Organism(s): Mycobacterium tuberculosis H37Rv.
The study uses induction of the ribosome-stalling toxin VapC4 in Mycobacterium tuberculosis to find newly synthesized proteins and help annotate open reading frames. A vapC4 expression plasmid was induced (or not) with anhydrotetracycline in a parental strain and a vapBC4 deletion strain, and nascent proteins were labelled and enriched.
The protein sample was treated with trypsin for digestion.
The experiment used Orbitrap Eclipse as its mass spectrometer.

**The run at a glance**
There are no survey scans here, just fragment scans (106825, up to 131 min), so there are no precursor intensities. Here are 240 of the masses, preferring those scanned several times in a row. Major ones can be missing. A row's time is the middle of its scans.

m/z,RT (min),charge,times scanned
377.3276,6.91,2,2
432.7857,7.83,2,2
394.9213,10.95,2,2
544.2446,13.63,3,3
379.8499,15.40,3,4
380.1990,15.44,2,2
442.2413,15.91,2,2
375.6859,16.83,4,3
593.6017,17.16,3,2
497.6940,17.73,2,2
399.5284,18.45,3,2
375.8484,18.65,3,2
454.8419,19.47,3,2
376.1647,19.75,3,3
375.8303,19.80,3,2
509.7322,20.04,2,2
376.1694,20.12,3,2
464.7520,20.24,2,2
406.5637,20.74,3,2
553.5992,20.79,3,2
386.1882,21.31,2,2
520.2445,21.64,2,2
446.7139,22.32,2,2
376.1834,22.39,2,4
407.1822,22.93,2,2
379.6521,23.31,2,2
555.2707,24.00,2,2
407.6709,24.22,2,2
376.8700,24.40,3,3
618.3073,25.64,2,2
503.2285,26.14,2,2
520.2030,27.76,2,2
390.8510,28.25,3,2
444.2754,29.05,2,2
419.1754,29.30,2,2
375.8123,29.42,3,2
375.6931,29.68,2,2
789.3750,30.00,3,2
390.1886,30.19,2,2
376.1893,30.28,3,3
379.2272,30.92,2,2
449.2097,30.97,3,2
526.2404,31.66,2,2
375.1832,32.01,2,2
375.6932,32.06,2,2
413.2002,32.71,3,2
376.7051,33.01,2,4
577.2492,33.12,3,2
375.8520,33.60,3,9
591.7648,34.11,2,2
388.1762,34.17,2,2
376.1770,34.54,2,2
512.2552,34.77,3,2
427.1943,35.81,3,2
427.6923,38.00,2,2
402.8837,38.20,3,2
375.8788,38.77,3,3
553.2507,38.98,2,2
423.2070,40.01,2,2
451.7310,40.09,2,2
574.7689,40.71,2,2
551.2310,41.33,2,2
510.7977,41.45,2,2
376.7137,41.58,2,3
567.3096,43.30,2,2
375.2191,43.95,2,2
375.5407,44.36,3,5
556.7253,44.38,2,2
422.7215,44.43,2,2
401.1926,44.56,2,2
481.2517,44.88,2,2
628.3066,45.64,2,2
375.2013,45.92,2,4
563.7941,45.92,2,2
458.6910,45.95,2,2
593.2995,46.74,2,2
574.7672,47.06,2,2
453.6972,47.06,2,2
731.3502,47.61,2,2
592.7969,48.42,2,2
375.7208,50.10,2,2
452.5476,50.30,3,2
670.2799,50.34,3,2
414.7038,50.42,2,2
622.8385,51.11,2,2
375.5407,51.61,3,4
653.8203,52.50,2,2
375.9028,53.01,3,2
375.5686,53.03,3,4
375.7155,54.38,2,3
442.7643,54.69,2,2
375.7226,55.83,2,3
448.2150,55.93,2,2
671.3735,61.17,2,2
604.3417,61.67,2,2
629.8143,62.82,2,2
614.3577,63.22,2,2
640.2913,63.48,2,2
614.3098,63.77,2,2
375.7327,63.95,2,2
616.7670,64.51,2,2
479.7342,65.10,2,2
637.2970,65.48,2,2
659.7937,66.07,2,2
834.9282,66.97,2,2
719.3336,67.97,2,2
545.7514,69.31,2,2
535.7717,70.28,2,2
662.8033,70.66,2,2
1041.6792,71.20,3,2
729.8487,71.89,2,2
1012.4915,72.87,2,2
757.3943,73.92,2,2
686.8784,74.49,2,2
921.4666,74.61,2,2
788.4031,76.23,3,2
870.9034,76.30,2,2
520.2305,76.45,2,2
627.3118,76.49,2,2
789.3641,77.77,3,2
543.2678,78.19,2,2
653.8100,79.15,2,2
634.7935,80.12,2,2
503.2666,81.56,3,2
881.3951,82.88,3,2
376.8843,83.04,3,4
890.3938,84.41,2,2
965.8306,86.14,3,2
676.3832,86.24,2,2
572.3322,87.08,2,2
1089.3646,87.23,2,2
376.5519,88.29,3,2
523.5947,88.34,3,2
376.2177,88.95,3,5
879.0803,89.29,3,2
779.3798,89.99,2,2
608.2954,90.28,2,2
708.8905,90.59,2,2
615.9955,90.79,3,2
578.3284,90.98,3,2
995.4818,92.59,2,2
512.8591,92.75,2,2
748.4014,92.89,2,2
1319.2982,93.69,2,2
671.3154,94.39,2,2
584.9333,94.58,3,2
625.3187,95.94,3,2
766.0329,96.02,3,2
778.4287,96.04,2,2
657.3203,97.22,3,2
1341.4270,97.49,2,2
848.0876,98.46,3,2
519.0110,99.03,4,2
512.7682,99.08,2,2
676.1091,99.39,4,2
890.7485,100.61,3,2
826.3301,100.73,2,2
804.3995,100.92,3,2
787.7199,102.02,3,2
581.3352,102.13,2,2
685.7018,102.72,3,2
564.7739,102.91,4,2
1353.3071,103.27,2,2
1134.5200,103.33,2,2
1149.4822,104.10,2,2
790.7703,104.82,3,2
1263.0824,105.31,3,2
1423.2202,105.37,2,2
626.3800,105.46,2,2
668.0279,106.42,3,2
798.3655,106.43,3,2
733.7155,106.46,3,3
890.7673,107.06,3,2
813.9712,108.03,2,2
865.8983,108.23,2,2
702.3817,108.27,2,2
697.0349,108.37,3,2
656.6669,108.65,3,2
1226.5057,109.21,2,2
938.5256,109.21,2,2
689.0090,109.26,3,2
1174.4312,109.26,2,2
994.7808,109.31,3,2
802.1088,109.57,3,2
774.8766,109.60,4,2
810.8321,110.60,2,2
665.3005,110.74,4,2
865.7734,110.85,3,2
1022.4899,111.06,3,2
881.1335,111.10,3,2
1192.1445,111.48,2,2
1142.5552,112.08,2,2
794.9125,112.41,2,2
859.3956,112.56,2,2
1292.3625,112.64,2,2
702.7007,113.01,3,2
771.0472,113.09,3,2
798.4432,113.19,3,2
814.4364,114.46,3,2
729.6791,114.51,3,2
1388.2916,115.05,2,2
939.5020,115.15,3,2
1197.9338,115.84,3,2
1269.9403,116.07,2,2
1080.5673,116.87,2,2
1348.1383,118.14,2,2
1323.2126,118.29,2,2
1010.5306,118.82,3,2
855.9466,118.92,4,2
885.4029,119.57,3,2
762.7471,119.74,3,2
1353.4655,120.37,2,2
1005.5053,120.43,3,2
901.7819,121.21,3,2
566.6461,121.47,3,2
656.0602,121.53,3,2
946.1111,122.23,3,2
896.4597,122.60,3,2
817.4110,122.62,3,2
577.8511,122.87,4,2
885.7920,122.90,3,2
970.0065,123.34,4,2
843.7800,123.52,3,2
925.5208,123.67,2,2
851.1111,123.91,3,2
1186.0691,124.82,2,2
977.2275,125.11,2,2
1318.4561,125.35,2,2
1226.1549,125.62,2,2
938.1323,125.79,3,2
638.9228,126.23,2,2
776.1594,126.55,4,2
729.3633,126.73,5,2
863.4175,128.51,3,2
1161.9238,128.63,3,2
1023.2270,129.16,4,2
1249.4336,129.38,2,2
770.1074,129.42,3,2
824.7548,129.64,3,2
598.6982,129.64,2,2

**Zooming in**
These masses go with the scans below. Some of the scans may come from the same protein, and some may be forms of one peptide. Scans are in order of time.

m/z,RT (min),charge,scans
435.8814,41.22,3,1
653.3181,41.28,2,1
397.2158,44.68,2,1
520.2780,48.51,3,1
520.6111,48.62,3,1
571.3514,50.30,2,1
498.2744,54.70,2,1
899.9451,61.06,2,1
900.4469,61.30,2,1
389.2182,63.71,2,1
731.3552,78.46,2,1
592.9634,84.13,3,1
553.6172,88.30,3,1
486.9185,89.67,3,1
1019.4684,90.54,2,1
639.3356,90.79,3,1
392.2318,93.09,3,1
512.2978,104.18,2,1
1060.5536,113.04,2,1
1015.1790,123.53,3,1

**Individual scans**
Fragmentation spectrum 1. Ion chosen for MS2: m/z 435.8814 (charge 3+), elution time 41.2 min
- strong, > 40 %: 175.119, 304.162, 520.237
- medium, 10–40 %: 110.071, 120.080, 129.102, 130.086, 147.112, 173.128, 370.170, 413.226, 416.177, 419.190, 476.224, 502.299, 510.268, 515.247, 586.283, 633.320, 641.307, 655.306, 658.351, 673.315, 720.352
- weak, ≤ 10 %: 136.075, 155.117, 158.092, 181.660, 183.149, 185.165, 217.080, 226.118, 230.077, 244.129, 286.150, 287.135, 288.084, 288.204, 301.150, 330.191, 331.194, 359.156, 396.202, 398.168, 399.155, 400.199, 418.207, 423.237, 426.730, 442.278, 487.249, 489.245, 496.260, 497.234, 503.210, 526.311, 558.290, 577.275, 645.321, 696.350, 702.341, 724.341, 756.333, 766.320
Call: KGDDVASITDER, 0.99
From: DNA topoisomerase 1 (topA, P9WG49)
Labelled peaks: 304.16 [y(2)]; 520.24 [y(4)]; 175.12 [y(1)]; 720.35 [y(6)]; 515.25 [b(5)]; 416.18 [b(4)]; 419.19 [y(3)]; 673.32 [b(7)]; 633.32 [y(5)]; 586.28 [b(6)]; 655.31 [b(7)-18]; 398.17 [b(4)-18]; 301.15 [b(3)]; 487.25 [a(5)]; 158.09 [y(1)-17]; 286.15 [y(2)-18]; 287.14 [y(2)-17]; 558.29 [a(6)]; 702.34 [y(6)-18]; 288.08 [GDD internal]; 497.23 [b(5)-18]; 217.08 [TD internal]; 645.32 [a(7)]; 396.20 [y(7)(2+)]; 503.21 [y(4)-17]; 399.16 [b(4)-17]
Looks chimeric with: NDMSFTR (2+, m/z 435.69): 230.08 [b(2)]; 423.24 [y(3)]; 510.27 [y(4)]; 641.31 [y(5)]; 756.33 [y(6)]

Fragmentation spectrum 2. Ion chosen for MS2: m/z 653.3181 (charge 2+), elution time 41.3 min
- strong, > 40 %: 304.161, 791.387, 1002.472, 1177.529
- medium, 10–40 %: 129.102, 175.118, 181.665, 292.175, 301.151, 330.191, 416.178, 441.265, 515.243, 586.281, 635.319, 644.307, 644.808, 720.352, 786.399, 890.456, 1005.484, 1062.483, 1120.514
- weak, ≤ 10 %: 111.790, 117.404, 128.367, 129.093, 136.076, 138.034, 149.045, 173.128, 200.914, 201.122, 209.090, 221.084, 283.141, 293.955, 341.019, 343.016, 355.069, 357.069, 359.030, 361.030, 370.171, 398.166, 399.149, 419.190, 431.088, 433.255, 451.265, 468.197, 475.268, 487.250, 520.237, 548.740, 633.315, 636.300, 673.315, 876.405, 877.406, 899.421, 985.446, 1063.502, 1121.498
Same neutral mass as scan 1, in a different charge state and at about the same time. The peaks in common include scan 1's b(6), b(7), y(1), y(2), y(3), y(4), y(5) and y(6).
Call: KGDDVASITDER, 0.99
From: DNA topoisomerase 1 (topA, P9WG49)
Labelled peaks: 304.16 [y(2)]; 791.39 [y(7)]; 1177.53 [y(11)]; 1002.47 [b(10)]; 890.46 [y(8)]; 720.35 [y(6)]; 175.12 [y(1)]; 644.81 [precursor-17(2+)]; 416.18 [b(4)]; 1005.48 [y(9)]; 1120.51 [y(10)]; 644.31 [precursor-18(2+)]; 515.24 [b(5)]; 786.40 [b(8)]; 301.15 [b(3)]; 586.28 [b(6)]; 520.24 [y(4)]; 398.17 [b(4)-18]; 633.32 [y(5)]; 201.12 [SI internal]; 487.25 [a(5)]; 985.45 [b(10)-17]; 173.13 [SI-28 internal]; 399.15 [b(4)-17]; 419.19 [y(3)]; 673.32 [b(7)]; 283.14 [b(3)-18]

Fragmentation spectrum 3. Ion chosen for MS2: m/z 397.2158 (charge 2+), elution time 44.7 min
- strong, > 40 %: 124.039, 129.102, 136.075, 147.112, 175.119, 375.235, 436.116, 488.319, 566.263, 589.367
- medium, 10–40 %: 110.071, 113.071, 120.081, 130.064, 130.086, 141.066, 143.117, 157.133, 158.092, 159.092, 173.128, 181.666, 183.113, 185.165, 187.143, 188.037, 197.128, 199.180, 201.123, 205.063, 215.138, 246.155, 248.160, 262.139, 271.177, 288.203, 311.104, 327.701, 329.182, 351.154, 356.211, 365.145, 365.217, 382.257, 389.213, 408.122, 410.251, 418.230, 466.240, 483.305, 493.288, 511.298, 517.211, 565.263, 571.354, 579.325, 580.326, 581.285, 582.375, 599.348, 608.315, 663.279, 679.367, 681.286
Call: GM[Oxidation]TLSLR, 0.99
From: DNA topoisomerase 1 (topA, P9WG49)
Labelled peaks: 175.12 [y(1)]; 589.37 [y(5)]; 375.24 [y(3)]; 488.32 [y(4)]; 158.09 [y(1)-17]; 365.22 [precursor-64(2+)]; 288.20 [y(2)]; 205.06 [b(2)]; 571.35 [y(5)-18]; 141.07 [b(2)-64]; 271.18 [y(2)-17]

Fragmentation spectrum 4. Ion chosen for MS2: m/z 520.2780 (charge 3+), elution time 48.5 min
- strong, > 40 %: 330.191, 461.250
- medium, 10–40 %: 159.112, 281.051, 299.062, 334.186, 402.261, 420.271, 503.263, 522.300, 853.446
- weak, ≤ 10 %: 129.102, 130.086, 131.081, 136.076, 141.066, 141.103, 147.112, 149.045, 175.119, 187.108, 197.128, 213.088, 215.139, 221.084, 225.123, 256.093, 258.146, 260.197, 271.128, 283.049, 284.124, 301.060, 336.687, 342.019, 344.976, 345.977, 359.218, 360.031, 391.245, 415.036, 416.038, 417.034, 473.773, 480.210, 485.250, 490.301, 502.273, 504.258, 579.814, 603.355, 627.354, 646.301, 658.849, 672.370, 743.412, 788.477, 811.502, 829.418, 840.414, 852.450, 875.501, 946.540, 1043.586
Call: ELGTDPASGKPM[Oxidation]VIK, 0.90
From: DNA topoisomerase 1 (topA, P9WG49)
Labelled peaks: 522.30 [y(10)(2+)]; 215.14 [a(2)]; 658.85 [y(13)(2+)]; 490.30 [y(10)-64(2+)]; 603.36 [y(5)]; 129.10 [y(1)-18]; 225.12 [b(2)-18]; 147.11 [y(1)]; 875.50 [y(8)]; 579.81 [y(11)(2+)]; 1043.59 [y(10)]; 946.54 [y(9)]; 788.48 [y(7)]; 260.20 [y(2)]; 473.77 [y(9)(2+)]; 811.50 [y(8)-64]; 130.09 [y(1)-17]

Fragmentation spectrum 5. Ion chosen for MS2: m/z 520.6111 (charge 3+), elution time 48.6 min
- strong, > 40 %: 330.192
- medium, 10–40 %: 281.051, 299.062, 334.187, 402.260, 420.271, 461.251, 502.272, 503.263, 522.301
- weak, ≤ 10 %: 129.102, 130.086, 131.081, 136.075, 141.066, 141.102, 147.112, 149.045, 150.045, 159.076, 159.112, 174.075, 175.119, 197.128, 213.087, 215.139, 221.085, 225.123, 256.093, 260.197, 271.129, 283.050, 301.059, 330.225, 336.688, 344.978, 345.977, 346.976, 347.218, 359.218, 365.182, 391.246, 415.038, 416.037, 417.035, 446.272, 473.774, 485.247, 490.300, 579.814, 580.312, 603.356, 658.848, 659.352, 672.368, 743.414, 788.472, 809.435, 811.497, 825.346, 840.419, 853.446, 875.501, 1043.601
Call: ELGTDPASGKPM[Oxidation]VIK at M+1, 0.90
From: DNA topoisomerase 1 (topA, P9WG49)
Labelled peaks: 522.30 [y(10)(2+)]; 215.14 [a(2)]; 490.30 [y(10)-64(2+)]; 603.36 [y(5)]; 875.50 [y(8)]; 659.35 [y(13)(2+) 13C]; 225.12 [b(2)-18]; 580.31 [y(11)(2+) 13C]; 579.81 [y(11)(2+)]; 129.10 [y(1)-18]; 658.85 [y(13)(2+)]; 147.11 [y(1)]; 788.47 [y(7)]; 473.77 [y(9)(2+)]; 260.20 [y(2)]; 130.09 [y(1)-17]; 1043.60 [y(10)]

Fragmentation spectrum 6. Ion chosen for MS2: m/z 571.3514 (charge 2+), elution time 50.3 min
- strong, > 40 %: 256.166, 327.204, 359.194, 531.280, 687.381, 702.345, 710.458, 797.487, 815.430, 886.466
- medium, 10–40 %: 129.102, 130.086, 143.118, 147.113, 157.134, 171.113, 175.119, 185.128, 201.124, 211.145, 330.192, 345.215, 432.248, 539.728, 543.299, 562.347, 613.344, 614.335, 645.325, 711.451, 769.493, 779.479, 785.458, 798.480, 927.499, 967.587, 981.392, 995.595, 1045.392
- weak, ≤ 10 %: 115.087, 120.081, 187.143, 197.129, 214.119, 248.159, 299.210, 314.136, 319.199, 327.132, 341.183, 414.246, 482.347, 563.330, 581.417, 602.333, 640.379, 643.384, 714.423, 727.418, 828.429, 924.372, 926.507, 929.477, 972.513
Call: RLVIVESPTK, 0.99
From: DNA topoisomerase 1 (topA, P9WG49)
Labelled peaks: 797.49 [b(7)]; 327.20 [y(3)-18]; 710.46 [b(6)]; 345.22 [y(3)]; 432.25 [y(4)]; 562.35 [precursor-18(2+)]; 147.11 [y(1)]; 995.60 [b(9)]; 129.10 [y(1)-18]; 779.48 [b(7)-18]; 769.49 [a(7)]; 130.09 [y(1)-17]; 967.59 [y(9)-18]; 482.35 [b(4)]; 248.16 [y(2)]; 581.42 [b(5)]; 314.14 [ESP internal]

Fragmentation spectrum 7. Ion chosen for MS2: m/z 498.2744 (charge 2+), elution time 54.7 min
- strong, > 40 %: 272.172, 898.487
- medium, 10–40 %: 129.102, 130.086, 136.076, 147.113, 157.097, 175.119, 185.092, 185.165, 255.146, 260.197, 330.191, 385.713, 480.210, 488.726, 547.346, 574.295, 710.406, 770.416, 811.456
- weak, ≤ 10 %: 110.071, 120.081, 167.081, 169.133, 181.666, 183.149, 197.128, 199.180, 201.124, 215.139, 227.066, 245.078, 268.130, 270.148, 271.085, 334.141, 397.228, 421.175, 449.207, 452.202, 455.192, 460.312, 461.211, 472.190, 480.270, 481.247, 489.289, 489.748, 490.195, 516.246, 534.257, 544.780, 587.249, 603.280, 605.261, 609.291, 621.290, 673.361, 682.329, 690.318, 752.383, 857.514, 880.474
Call: PSTYSSIIK, 0.99
From: DNA topoisomerase 1 (topA, P9WG49)
Labelled peaks: 898.49 [y(8)]; 811.46 [y(7)]; 157.10 [a(2)]; 129.10 [y(1)-18]; 147.11 [y(1)]; 185.09 [b(2)]; 710.41 [y(6)]; 547.35 [y(5)]; 260.20 [y(2)]; 136.08 [imm Y]; 130.09 [y(1)-17]; 268.13 [b(3)-18]; 167.08 [b(2)-18]; 880.47 [y(8)-18]; 605.26 [b(6)-18]; 449.21 [b(4)]; 397.23 [y(7)-18(2+)]; 460.31 [y(4)]

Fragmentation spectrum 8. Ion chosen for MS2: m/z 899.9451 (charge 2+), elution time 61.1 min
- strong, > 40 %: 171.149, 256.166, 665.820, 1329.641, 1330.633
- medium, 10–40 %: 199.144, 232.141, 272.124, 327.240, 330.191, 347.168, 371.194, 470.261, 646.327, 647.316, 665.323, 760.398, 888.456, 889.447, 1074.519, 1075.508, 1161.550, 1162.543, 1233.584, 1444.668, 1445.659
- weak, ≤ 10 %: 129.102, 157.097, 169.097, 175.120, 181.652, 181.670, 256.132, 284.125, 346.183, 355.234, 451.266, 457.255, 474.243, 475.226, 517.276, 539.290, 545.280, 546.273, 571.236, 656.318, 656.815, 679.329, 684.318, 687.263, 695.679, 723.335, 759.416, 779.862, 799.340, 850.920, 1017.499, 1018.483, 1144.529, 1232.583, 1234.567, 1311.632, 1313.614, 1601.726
Call: VVGVDPASGEEITAQNGR, 0.90
From: DNA topoisomerase 1 (topA, P9WG49)
Labelled peaks: 256.17 [b(3)]; 1329.64 [y(13)]; 171.15 [a(2)]; 199.14 [b(2)]; 1161.55 [y(11)]; 232.14 [y(2)]; 646.33 [y(6)]; 327.24 [a(4)]; 371.19 [VGVD internal]; 1074.52 [y(10)]; 665.32 [y(13)(2+)]; 470.26 [b(5)]; 272.12 [GVD internal]; 888.46 [y(8)]; 1444.67 [y(14)]; 759.42 [y(7)]; 656.82 [y(13)-17(2+)]; 129.10 [VG-28 internal]; 1232.58 [y(12)]; 545.28 [y(5)]; 169.10 [PA internal]; 571.24 [PASGEE internal]; 474.24 [y(4)]; 355.23 [b(4)]; 284.13 [DPA internal]; 1017.50 [y(9)]; 157.10 [VG internal]; 1144.53 [y(11)-17]; 656.32 [y(13)-18(2+)]; 346.18 [y(3)]; 175.12 [y(1)]; 1311.63 [y(13)-18]

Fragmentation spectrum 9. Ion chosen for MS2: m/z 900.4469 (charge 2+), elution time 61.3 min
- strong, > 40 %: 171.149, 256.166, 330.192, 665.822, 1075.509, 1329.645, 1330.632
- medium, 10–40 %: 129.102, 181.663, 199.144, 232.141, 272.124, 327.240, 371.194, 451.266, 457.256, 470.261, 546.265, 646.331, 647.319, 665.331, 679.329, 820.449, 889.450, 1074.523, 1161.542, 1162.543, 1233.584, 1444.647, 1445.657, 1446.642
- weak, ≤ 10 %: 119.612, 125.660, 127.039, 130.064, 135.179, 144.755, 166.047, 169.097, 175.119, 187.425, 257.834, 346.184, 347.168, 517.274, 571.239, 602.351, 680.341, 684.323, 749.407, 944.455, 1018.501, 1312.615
Against scan 8, the neutral mass is about 1.00 Da heavier. The peaks in common include scan 8's b(2), b(3), b(5), y(1) and y(2). Moved by the same mass: scan 8's y(6) to 647.32, y(8) to 889.45, y(10) to 1075.51, y(11) to 1162.54, y(12) to 1233.58.
Call: VVGVDPASGEEITAQN[Deamidated]GR, 0.95
From: DNA topoisomerase 1 (topA, P9WG49)
Labelled peaks: 1330.63 [y(13)]; 171.15 [a(2)]; 665.82 [y(13)(2+)]; 256.17 [b(3)]; 1075.51 [y(10)]; 1162.54 [y(11)]; 199.14 [b(2)]; 232.14 [y(2)]; 1445.66 [y(14)]; 371.19 [VGVD internal]; 889.45 [y(8)]; 647.32 [y(6)]; 546.27 [y(5)]; 272.12 [GVD internal]; 470.26 [b(5)]; 1233.58 [y(12)]; 175.12 [y(1)]; 1312.62 [y(13)-18]; 347.17 [y(3)]; 169.10 [PA internal]; 571.24 [PASGEE internal]

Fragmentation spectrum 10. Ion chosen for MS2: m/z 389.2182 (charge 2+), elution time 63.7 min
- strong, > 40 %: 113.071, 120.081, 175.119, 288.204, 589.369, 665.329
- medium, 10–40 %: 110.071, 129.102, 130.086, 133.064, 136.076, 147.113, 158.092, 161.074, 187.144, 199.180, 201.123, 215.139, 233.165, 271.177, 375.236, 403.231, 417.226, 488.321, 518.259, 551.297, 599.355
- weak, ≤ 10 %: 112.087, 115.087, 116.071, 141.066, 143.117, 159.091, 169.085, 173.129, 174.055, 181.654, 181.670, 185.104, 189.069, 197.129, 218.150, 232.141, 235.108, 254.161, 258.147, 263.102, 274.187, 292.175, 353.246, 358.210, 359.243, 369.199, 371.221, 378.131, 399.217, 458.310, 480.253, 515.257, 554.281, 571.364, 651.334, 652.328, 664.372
Against scan 3, this peptide measures about 16.00 Da lighter. The peaks in common include that scan's y(1), y(2), y(3), y(4) and y(5). Moved by the same mass: that scan's b(2) to 189.07.
Call: GMTLSLR, 0.98
From: DNA topoisomerase 1 (topA, P9WG49)
Labelled peaks: 288.20 [y(2)]; 175.12 [y(1)]; 589.37 [y(5)]; 375.24 [y(3)]; 158.09 [y(1)-17]; 488.32 [y(4)]; 161.07 [a(2)]; 271.18 [y(2)-17]; 112.09 [imm R-17]; 358.21 [y(3)-17]; 189.07 [b(2)]; 571.36 [y(5)-18]

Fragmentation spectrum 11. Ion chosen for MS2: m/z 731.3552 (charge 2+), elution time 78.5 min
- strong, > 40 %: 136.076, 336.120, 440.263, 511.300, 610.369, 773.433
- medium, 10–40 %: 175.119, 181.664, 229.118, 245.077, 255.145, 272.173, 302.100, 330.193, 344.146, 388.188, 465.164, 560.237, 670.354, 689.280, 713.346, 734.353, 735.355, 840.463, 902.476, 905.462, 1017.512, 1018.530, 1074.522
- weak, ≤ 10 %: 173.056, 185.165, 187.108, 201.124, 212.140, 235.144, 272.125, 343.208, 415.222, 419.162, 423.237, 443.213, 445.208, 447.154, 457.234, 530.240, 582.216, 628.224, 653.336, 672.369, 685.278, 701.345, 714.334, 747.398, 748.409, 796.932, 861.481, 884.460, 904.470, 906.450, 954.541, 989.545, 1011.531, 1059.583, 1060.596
Call: [Gln->pyro-Glu]-QLYGDEYVAPAPR, 0.99
From: DNA topoisomerase 1 (topA, P9WG49)
Labelled peaks: 511.30 [y(5)]; 440.26 [y(4)]; 136.08 [imm Y]; 610.37 [y(6)]; 336.12 [YGD internal]; 773.43 [y(7)]; 560.24 [b(5)]; 902.48 [y(8)]; 465.16 [YGDE internal]; 689.28 [b(6)]; 1074.52 [y(10)]; 388.19 [b(3)]; 245.08 [DE internal]; 255.15 [y(2)-17]; 272.17 [y(2)]; 175.12 [y(1)]; 1017.51 [y(9)]; 302.10 [GDE internal]; 445.21 [b(4)]; 423.24 [y(4)-17]; 884.46 [y(8)-18]; 343.21 [y(3)]; 173.06 [GD internal]

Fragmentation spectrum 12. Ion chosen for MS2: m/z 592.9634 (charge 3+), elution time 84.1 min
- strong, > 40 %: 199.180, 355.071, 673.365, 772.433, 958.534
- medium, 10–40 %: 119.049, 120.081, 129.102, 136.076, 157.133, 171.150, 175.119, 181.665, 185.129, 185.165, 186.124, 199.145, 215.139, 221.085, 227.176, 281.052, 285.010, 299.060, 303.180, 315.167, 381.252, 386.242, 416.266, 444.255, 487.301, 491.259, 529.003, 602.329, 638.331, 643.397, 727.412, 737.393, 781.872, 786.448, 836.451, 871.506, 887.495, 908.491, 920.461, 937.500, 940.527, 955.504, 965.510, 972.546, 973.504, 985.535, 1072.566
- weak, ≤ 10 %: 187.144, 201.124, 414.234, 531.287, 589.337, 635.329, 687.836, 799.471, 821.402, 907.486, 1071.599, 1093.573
Call: ITGMSGHQEVVFSATGR, 0.90
From: DNA topoisomerase 1 (topA, P9WG49)
Labelled peaks: 120.08 [imm F]; 175.12 [y(1)]; 215.14 [b(2)]; 836.45 [y(8)]; 491.26 [y(5)]; 638.33 [y(6)]; 737.39 [y(7)]; 965.51 [y(9)]; 781.87 [y(15)(2+)]; 187.14 [a(2)]; 635.33 [y(12)-18(2+)]; 687.84 [y(13)(2+)]; 1093.57 [y(10)]
Looks chimeric with: LSNVVAALENR (2+, m/z 593.33): 201.12 [b(2)]; 315.17 [b(3)]; 414.23 [b(4)]; 531.29 [y(4)]; 602.33 [y(5)]; 673.37 [y(6)]; 772.43 [y(7)]

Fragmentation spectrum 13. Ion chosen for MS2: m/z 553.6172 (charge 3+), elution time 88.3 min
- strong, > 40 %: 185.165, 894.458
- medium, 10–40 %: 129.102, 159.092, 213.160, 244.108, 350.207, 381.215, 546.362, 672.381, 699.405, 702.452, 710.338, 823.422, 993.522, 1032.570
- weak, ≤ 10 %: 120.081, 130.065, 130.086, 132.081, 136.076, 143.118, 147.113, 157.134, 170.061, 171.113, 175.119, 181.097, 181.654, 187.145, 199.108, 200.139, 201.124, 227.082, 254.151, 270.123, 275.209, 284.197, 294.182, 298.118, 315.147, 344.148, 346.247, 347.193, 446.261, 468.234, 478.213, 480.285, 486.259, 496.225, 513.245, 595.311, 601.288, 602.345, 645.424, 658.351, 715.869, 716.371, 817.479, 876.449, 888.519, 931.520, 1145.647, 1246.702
Call: DLDIDLVDAQETRR, 0.60
From: DNA topoisomerase 1 (topA, P9WG49), if the peptide is right
Labelled peaks: 201.12 [a(2)]; 716.37 [y(12)(2+) 13C]; 715.87 [y(12)(2+)]; 344.15 [b(3)]; 175.12 [y(1)]; 658.35 [y(11)(2+)]
Looks chimeric with: IVALDDVSFK (2+, m/z 553.81): 147.11 [y(1)]; 213.16 [b(2)]; 284.20 [b(3)]; 294.18 [y(2)]; 381.22 [y(3)]; 480.29 [y(4)]; 595.31 [y(5)]; 710.34 [y(6)]; 823.42 [y(7)]; 894.46 [y(8)]; 993.52 [y(9)]

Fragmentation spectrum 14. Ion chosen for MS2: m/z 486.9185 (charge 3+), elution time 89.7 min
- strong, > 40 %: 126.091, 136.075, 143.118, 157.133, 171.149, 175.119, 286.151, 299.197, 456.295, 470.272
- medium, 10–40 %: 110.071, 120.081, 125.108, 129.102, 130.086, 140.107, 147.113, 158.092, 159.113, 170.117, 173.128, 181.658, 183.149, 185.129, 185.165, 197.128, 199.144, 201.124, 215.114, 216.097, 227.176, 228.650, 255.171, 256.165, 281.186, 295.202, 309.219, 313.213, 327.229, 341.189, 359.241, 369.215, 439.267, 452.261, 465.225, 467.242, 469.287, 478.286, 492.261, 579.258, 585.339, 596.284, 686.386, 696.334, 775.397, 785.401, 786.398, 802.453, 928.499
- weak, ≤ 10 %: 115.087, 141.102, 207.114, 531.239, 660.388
Call: M[Oxidation]VFHEITEPAIR, 0.99
From: DNA topoisomerase 1 (topA, P9WG49)
Labelled peaks: 175.12 [y(1)]; 456.30 [y(4)]; 110.07 [imm H]; 158.09 [y(1)-17]; 120.08 [imm F]; 686.39 [y(6)]; 359.24 [y(3)]; 228.65 [y(4)(2+)]; 585.34 [y(5)]; 596.28 [b(5)-64]; 467.24 [b(4)-64]; 439.27 [y(4)-17]; 531.24 [b(4)]

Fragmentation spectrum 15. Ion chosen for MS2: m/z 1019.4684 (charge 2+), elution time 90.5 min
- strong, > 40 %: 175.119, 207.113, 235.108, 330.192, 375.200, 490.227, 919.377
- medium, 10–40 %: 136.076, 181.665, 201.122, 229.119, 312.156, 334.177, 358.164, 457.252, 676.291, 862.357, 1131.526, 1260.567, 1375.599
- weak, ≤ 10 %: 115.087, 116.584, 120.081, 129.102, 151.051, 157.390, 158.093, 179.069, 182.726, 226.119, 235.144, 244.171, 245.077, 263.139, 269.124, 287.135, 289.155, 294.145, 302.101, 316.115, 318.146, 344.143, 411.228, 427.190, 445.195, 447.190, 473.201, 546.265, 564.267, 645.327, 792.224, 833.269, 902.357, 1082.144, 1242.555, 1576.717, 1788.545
Call: AYVETVDELVGGEADDAER, 0.99
From: DNA topoisomerase 1 (topA, P9WG49)
Labelled peaks: 919.38 [y(9)]; 375.20 [y(3)]; 207.11 [a(2)]; 490.23 [y(4)]; 175.12 [y(1)]; 235.11 [b(2)]; 1131.53 [y(11)]; 136.08 [imm Y]; 1260.57 [y(12)]; 862.36 [y(8)]; 1375.60 [y(13)]; 676.29 [y(6)]; 334.18 [b(3)]; 229.12 [VE internal]; 358.16 [DEL internal]; 201.12 [TV internal]; 245.08 [DE internal]; 445.20 [ETVD internal]; 1242.56 [y(12)-18]; 473.20 [y(4)-17]; 263.14 [YV internal]; 235.14 [YV-28 internal]; 344.14 [VDE internal]; 316.12 [EAD internal]; 902.36 [y(9)-17]; 645.33 [b(6)-18]; 158.09 [y(1)-17]; 287.14 [y(2)-17]; 302.10 [ADD internal]; 564.27 [b(5)]

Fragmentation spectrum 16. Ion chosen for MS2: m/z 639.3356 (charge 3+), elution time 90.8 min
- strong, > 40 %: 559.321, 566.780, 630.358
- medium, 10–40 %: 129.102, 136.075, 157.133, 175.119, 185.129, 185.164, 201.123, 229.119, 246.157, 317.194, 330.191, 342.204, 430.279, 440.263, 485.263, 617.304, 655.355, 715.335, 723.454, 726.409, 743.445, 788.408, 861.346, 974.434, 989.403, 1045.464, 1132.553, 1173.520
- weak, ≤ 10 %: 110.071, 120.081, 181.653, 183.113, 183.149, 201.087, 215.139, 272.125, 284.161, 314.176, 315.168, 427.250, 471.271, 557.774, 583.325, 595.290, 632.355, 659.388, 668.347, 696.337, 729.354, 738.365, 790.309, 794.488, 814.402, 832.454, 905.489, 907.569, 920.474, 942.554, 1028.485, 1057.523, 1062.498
Call: LDIVELTPDGHATNPPAR, 0.99
From: DNA topoisomerase 1 (topA, P9WG49)
Labelled peaks: 566.78 [y(11)(2+)]; 1132.55 [y(11)]; 440.26 [y(4)]; 175.12 [y(1)]; 229.12 [b(2)]; 342.20 [b(3)]; 201.12 [a(2)]; 655.36 [y(6)]; 617.30 [y(12)(2+)]; 246.16 [y(2)]; 920.47 [y(9)]; 738.37 [y(14)(2+)]; 110.07 [imm H]; 557.77 [y(11)-18(2+)]
Looks chimeric with: ALSEGHTYDAQIAELAAR (3+, m/z 639.32): 185.13 [b(2)]; 317.19 [y(3)]; 430.28 [y(4)]; 559.32 [y(5)]; 595.29 [b(6)]; 630.36 [y(6)]; 696.34 [b(7)]; 743.45 [y(7)]; 1045.46 [b(10)]; 1173.52 [b(11)]

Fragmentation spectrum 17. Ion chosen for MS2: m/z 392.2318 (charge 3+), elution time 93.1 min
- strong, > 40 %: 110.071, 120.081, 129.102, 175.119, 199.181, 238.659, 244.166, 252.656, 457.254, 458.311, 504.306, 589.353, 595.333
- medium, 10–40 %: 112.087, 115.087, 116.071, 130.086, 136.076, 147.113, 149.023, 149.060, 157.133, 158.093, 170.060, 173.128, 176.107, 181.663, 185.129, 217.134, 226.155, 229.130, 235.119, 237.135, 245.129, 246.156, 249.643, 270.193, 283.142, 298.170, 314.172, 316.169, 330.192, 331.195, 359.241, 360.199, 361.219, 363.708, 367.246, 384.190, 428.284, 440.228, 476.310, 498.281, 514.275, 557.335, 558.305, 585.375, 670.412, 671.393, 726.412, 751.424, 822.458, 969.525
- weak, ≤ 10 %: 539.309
Call: RLPHLTPGQR, 0.99
From: DNA topoisomerase 1 (topA, P9WG49)
Labelled peaks: 457.25 [y(4)]; 110.07 [imm H]; 504.31 [b(4)]; 175.12 [y(1)]; 252.66 [b(4)(2+)]; 476.31 [a(4)]; 558.31 [y(5)]; 367.25 [b(3)]; 270.19 [b(2)]; 229.13 [y(4)(2+)]; 440.23 [y(4)-17]; 158.09 [y(1)-17]; 360.20 [y(3)]; 384.19 [TPGQ internal]; 112.09 [imm R-17]; 283.14 [PGQ internal]

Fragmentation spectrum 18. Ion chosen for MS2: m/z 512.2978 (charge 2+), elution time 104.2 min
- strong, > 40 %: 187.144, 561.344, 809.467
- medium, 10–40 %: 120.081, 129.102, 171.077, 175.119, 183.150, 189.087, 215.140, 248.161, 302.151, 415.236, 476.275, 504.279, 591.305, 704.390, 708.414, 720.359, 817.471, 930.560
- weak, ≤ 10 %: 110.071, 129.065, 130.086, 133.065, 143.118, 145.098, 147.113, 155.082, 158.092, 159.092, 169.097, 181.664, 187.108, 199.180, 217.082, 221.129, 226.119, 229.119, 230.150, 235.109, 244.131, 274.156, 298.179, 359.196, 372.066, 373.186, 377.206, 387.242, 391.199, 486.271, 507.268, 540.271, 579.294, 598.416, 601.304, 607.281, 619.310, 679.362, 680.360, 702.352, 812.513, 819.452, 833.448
Call: TLTFPGFLK, 0.99
From: DNA topoisomerase 1 (topA, P9WG49)
Labelled peaks: 187.14 [a(2)]; 561.34 [y(5)]; 809.47 [y(7)]; 120.08 [imm F]; 129.10 [y(1)-18]; 215.14 [b(2)]; 302.15 [FPG internal]; 708.41 [y(6)]; 415.24 [PGFL internal]; 147.11 [y(1)]; 130.09 [y(1)-17]; 298.18 [b(3)-18]
Looks chimeric with: TDFDKLILDVETK (3+, m/z 512.94): 217.08 [b(2)]; 248.16 [y(2)]; 377.21 [y(3)]; 476.28 [y(4)]; 591.31 [y(5)]; 607.28 [b(5)]; 704.39 [y(6)]; 720.36 [b(6)]; 817.47 [y(7)]; 833.45 [b(7)]; 930.56 [y(8)]

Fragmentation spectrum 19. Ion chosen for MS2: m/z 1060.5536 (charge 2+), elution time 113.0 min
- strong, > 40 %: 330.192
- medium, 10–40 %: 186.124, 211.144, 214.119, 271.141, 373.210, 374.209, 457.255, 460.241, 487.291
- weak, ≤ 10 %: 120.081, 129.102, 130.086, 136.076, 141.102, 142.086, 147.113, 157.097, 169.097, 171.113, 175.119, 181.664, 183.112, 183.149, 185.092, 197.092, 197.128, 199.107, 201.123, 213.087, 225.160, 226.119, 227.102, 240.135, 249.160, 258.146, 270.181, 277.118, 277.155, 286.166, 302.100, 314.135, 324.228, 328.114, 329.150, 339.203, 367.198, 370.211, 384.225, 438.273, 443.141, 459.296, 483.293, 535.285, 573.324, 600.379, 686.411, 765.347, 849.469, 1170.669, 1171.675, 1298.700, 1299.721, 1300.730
Call: LGVNVDADFEPLYIISPEK at M+1, 0.99
From: DNA topoisomerase 1 (topA, P9WG49)
Labelled peaks: 374.21 [PLY internal]; 460.24 [y(4)]; 373.21 [y(3)]; 487.29 [PLYI internal]; 271.14 [GVN internal]; 384.23 [b(4)]; 573.32 [y(5)]; 129.10 [y(1)-18]; 686.41 [y(6)]; 120.08 [imm F]; 171.11 [b(2)]; 136.08 [imm Y]; 270.18 [b(3)]; 600.38 [PLYII internal]; 849.47 [y(7)]; 367.20 [b(4)-17]; 370.21 [GVNV internal]; 147.11 [y(1)]; 302.10 [DAD internal]; 258.15 [y(2)-18]; 483.29 [b(5)]; 314.14 [SPE internal]; 130.09 [y(1)-17]

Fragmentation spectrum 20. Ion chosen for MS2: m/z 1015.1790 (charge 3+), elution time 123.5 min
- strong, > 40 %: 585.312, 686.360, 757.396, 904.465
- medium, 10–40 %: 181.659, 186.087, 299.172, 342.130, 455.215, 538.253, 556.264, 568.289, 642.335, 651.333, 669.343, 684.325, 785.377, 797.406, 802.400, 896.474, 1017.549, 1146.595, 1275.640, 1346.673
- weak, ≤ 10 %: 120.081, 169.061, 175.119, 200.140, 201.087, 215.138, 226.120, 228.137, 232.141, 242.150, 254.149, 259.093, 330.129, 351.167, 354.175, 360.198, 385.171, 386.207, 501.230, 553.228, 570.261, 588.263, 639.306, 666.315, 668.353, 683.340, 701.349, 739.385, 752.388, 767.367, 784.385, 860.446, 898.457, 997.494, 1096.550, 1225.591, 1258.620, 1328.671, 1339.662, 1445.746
Call: ANLSDSITPDELTLQVAEELFATPQQGR, 0.99
From: DNA topoisomerase 1 (topA, P9WG49)
Labelled peaks: 585.31 [y(5)]; 757.40 [y(7)]; 904.47 [y(8)]; 686.36 [y(6)]; 1346.67 [y(12)]; 1017.55 [y(9)]; 186.09 [b(2)]; 342.13 [PDE internal]; 1146.60 [y(10)]; 802.40 [b(8)]; 1275.64 [y(11)]; 455.22 [PDEL internal]; 556.26 [PDELT internal]; 568.29 [y(5)-17]; 684.33 [b(7)-17]; 299.17 [b(3)]; 669.34 [PDELTL internal]; 785.38 [b(8)-17]; 683.34 [b(7)-18]; 739.39 [y(7)-18]; 175.12 [y(1)]; 701.35 [b(7)]; 232.14 [y(2)]; 1328.67 [y(12)-18]; 354.18 [PQQ internal]; 668.35 [y(6)-18]; 201.09 [AE internal]; 784.39 [b(8)-18]; 588.26 [b(6)]; 330.13 [AEE internal]; 242.15 [LQ internal]; 200.14 [NL-28 internal]; 169.06 [b(2)-17]; 1445.75 [y(13)]; 215.14 [IT internal]; 120.08 [imm F]; 259.09 [EE internal]; 228.14 [NL internal]; 360.20 [y(3)]; 386.21 [b(4)]; 501.23 [b(5)]; 1258.62 [y(11)-17]; 226.12 [PQ internal]

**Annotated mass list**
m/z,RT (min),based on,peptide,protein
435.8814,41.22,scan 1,KGDDVASITDER,topA
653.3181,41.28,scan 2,KGDDVASITDER,topA
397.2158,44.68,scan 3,GM[Oxidation]TLSLR,topA
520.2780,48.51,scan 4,ELGTDPASGKPM[Oxidation]VIK,topA
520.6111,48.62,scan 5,ELGTDPASGKPM[Oxidation]VIK at M+1,topA
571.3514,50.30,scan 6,RLVIVESPTK,topA
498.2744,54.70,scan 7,PSTYSSIIK,topA
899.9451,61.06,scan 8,VVGVDPASGEEITAQNGR,topA
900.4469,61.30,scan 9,VVGVDPASGEEITAQN[Deamidated]GR,topA
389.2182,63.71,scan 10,GMTLSLR,topA
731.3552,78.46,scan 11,[Gln->pyro-Glu]-QLYGDEYVAPAPR,topA
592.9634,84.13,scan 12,ITGMSGHQEVVFSATGR,topA
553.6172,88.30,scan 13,DLDIDLVDAQETRR (uncertain),"topA, if the peptide is right"
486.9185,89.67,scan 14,M[Oxidation]VFHEITEPAIR,topA
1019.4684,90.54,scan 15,AYVETVDELVGGEADDAER,topA
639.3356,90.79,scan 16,LDIVELTPDGHATNPPAR,topA
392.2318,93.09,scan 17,RLPHLTPGQR,topA
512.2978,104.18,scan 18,TLTFPGFLK,topA
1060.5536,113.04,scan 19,LGVNVDADFEPLYIISPEK at M+1,topA
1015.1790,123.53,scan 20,ANLSDSITPDELTLQVAEELFATPQQGR,topA

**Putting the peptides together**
- Scans 1, 2, 3, 4, 5, 6, 7, 8, 9, 10, 11, 12, 14, 15, 16, 17, 18, 19 and 20: 15 peptides of DNA topoisomerase 1 (topA, P9WG49). These scans cover residues 19-28, 71-89, 136-147, 364-376, 437-516, 534-542, 682-709, 789-806, 856-870 and 889-900 of its 934 residues. Scan 13 may belong here too.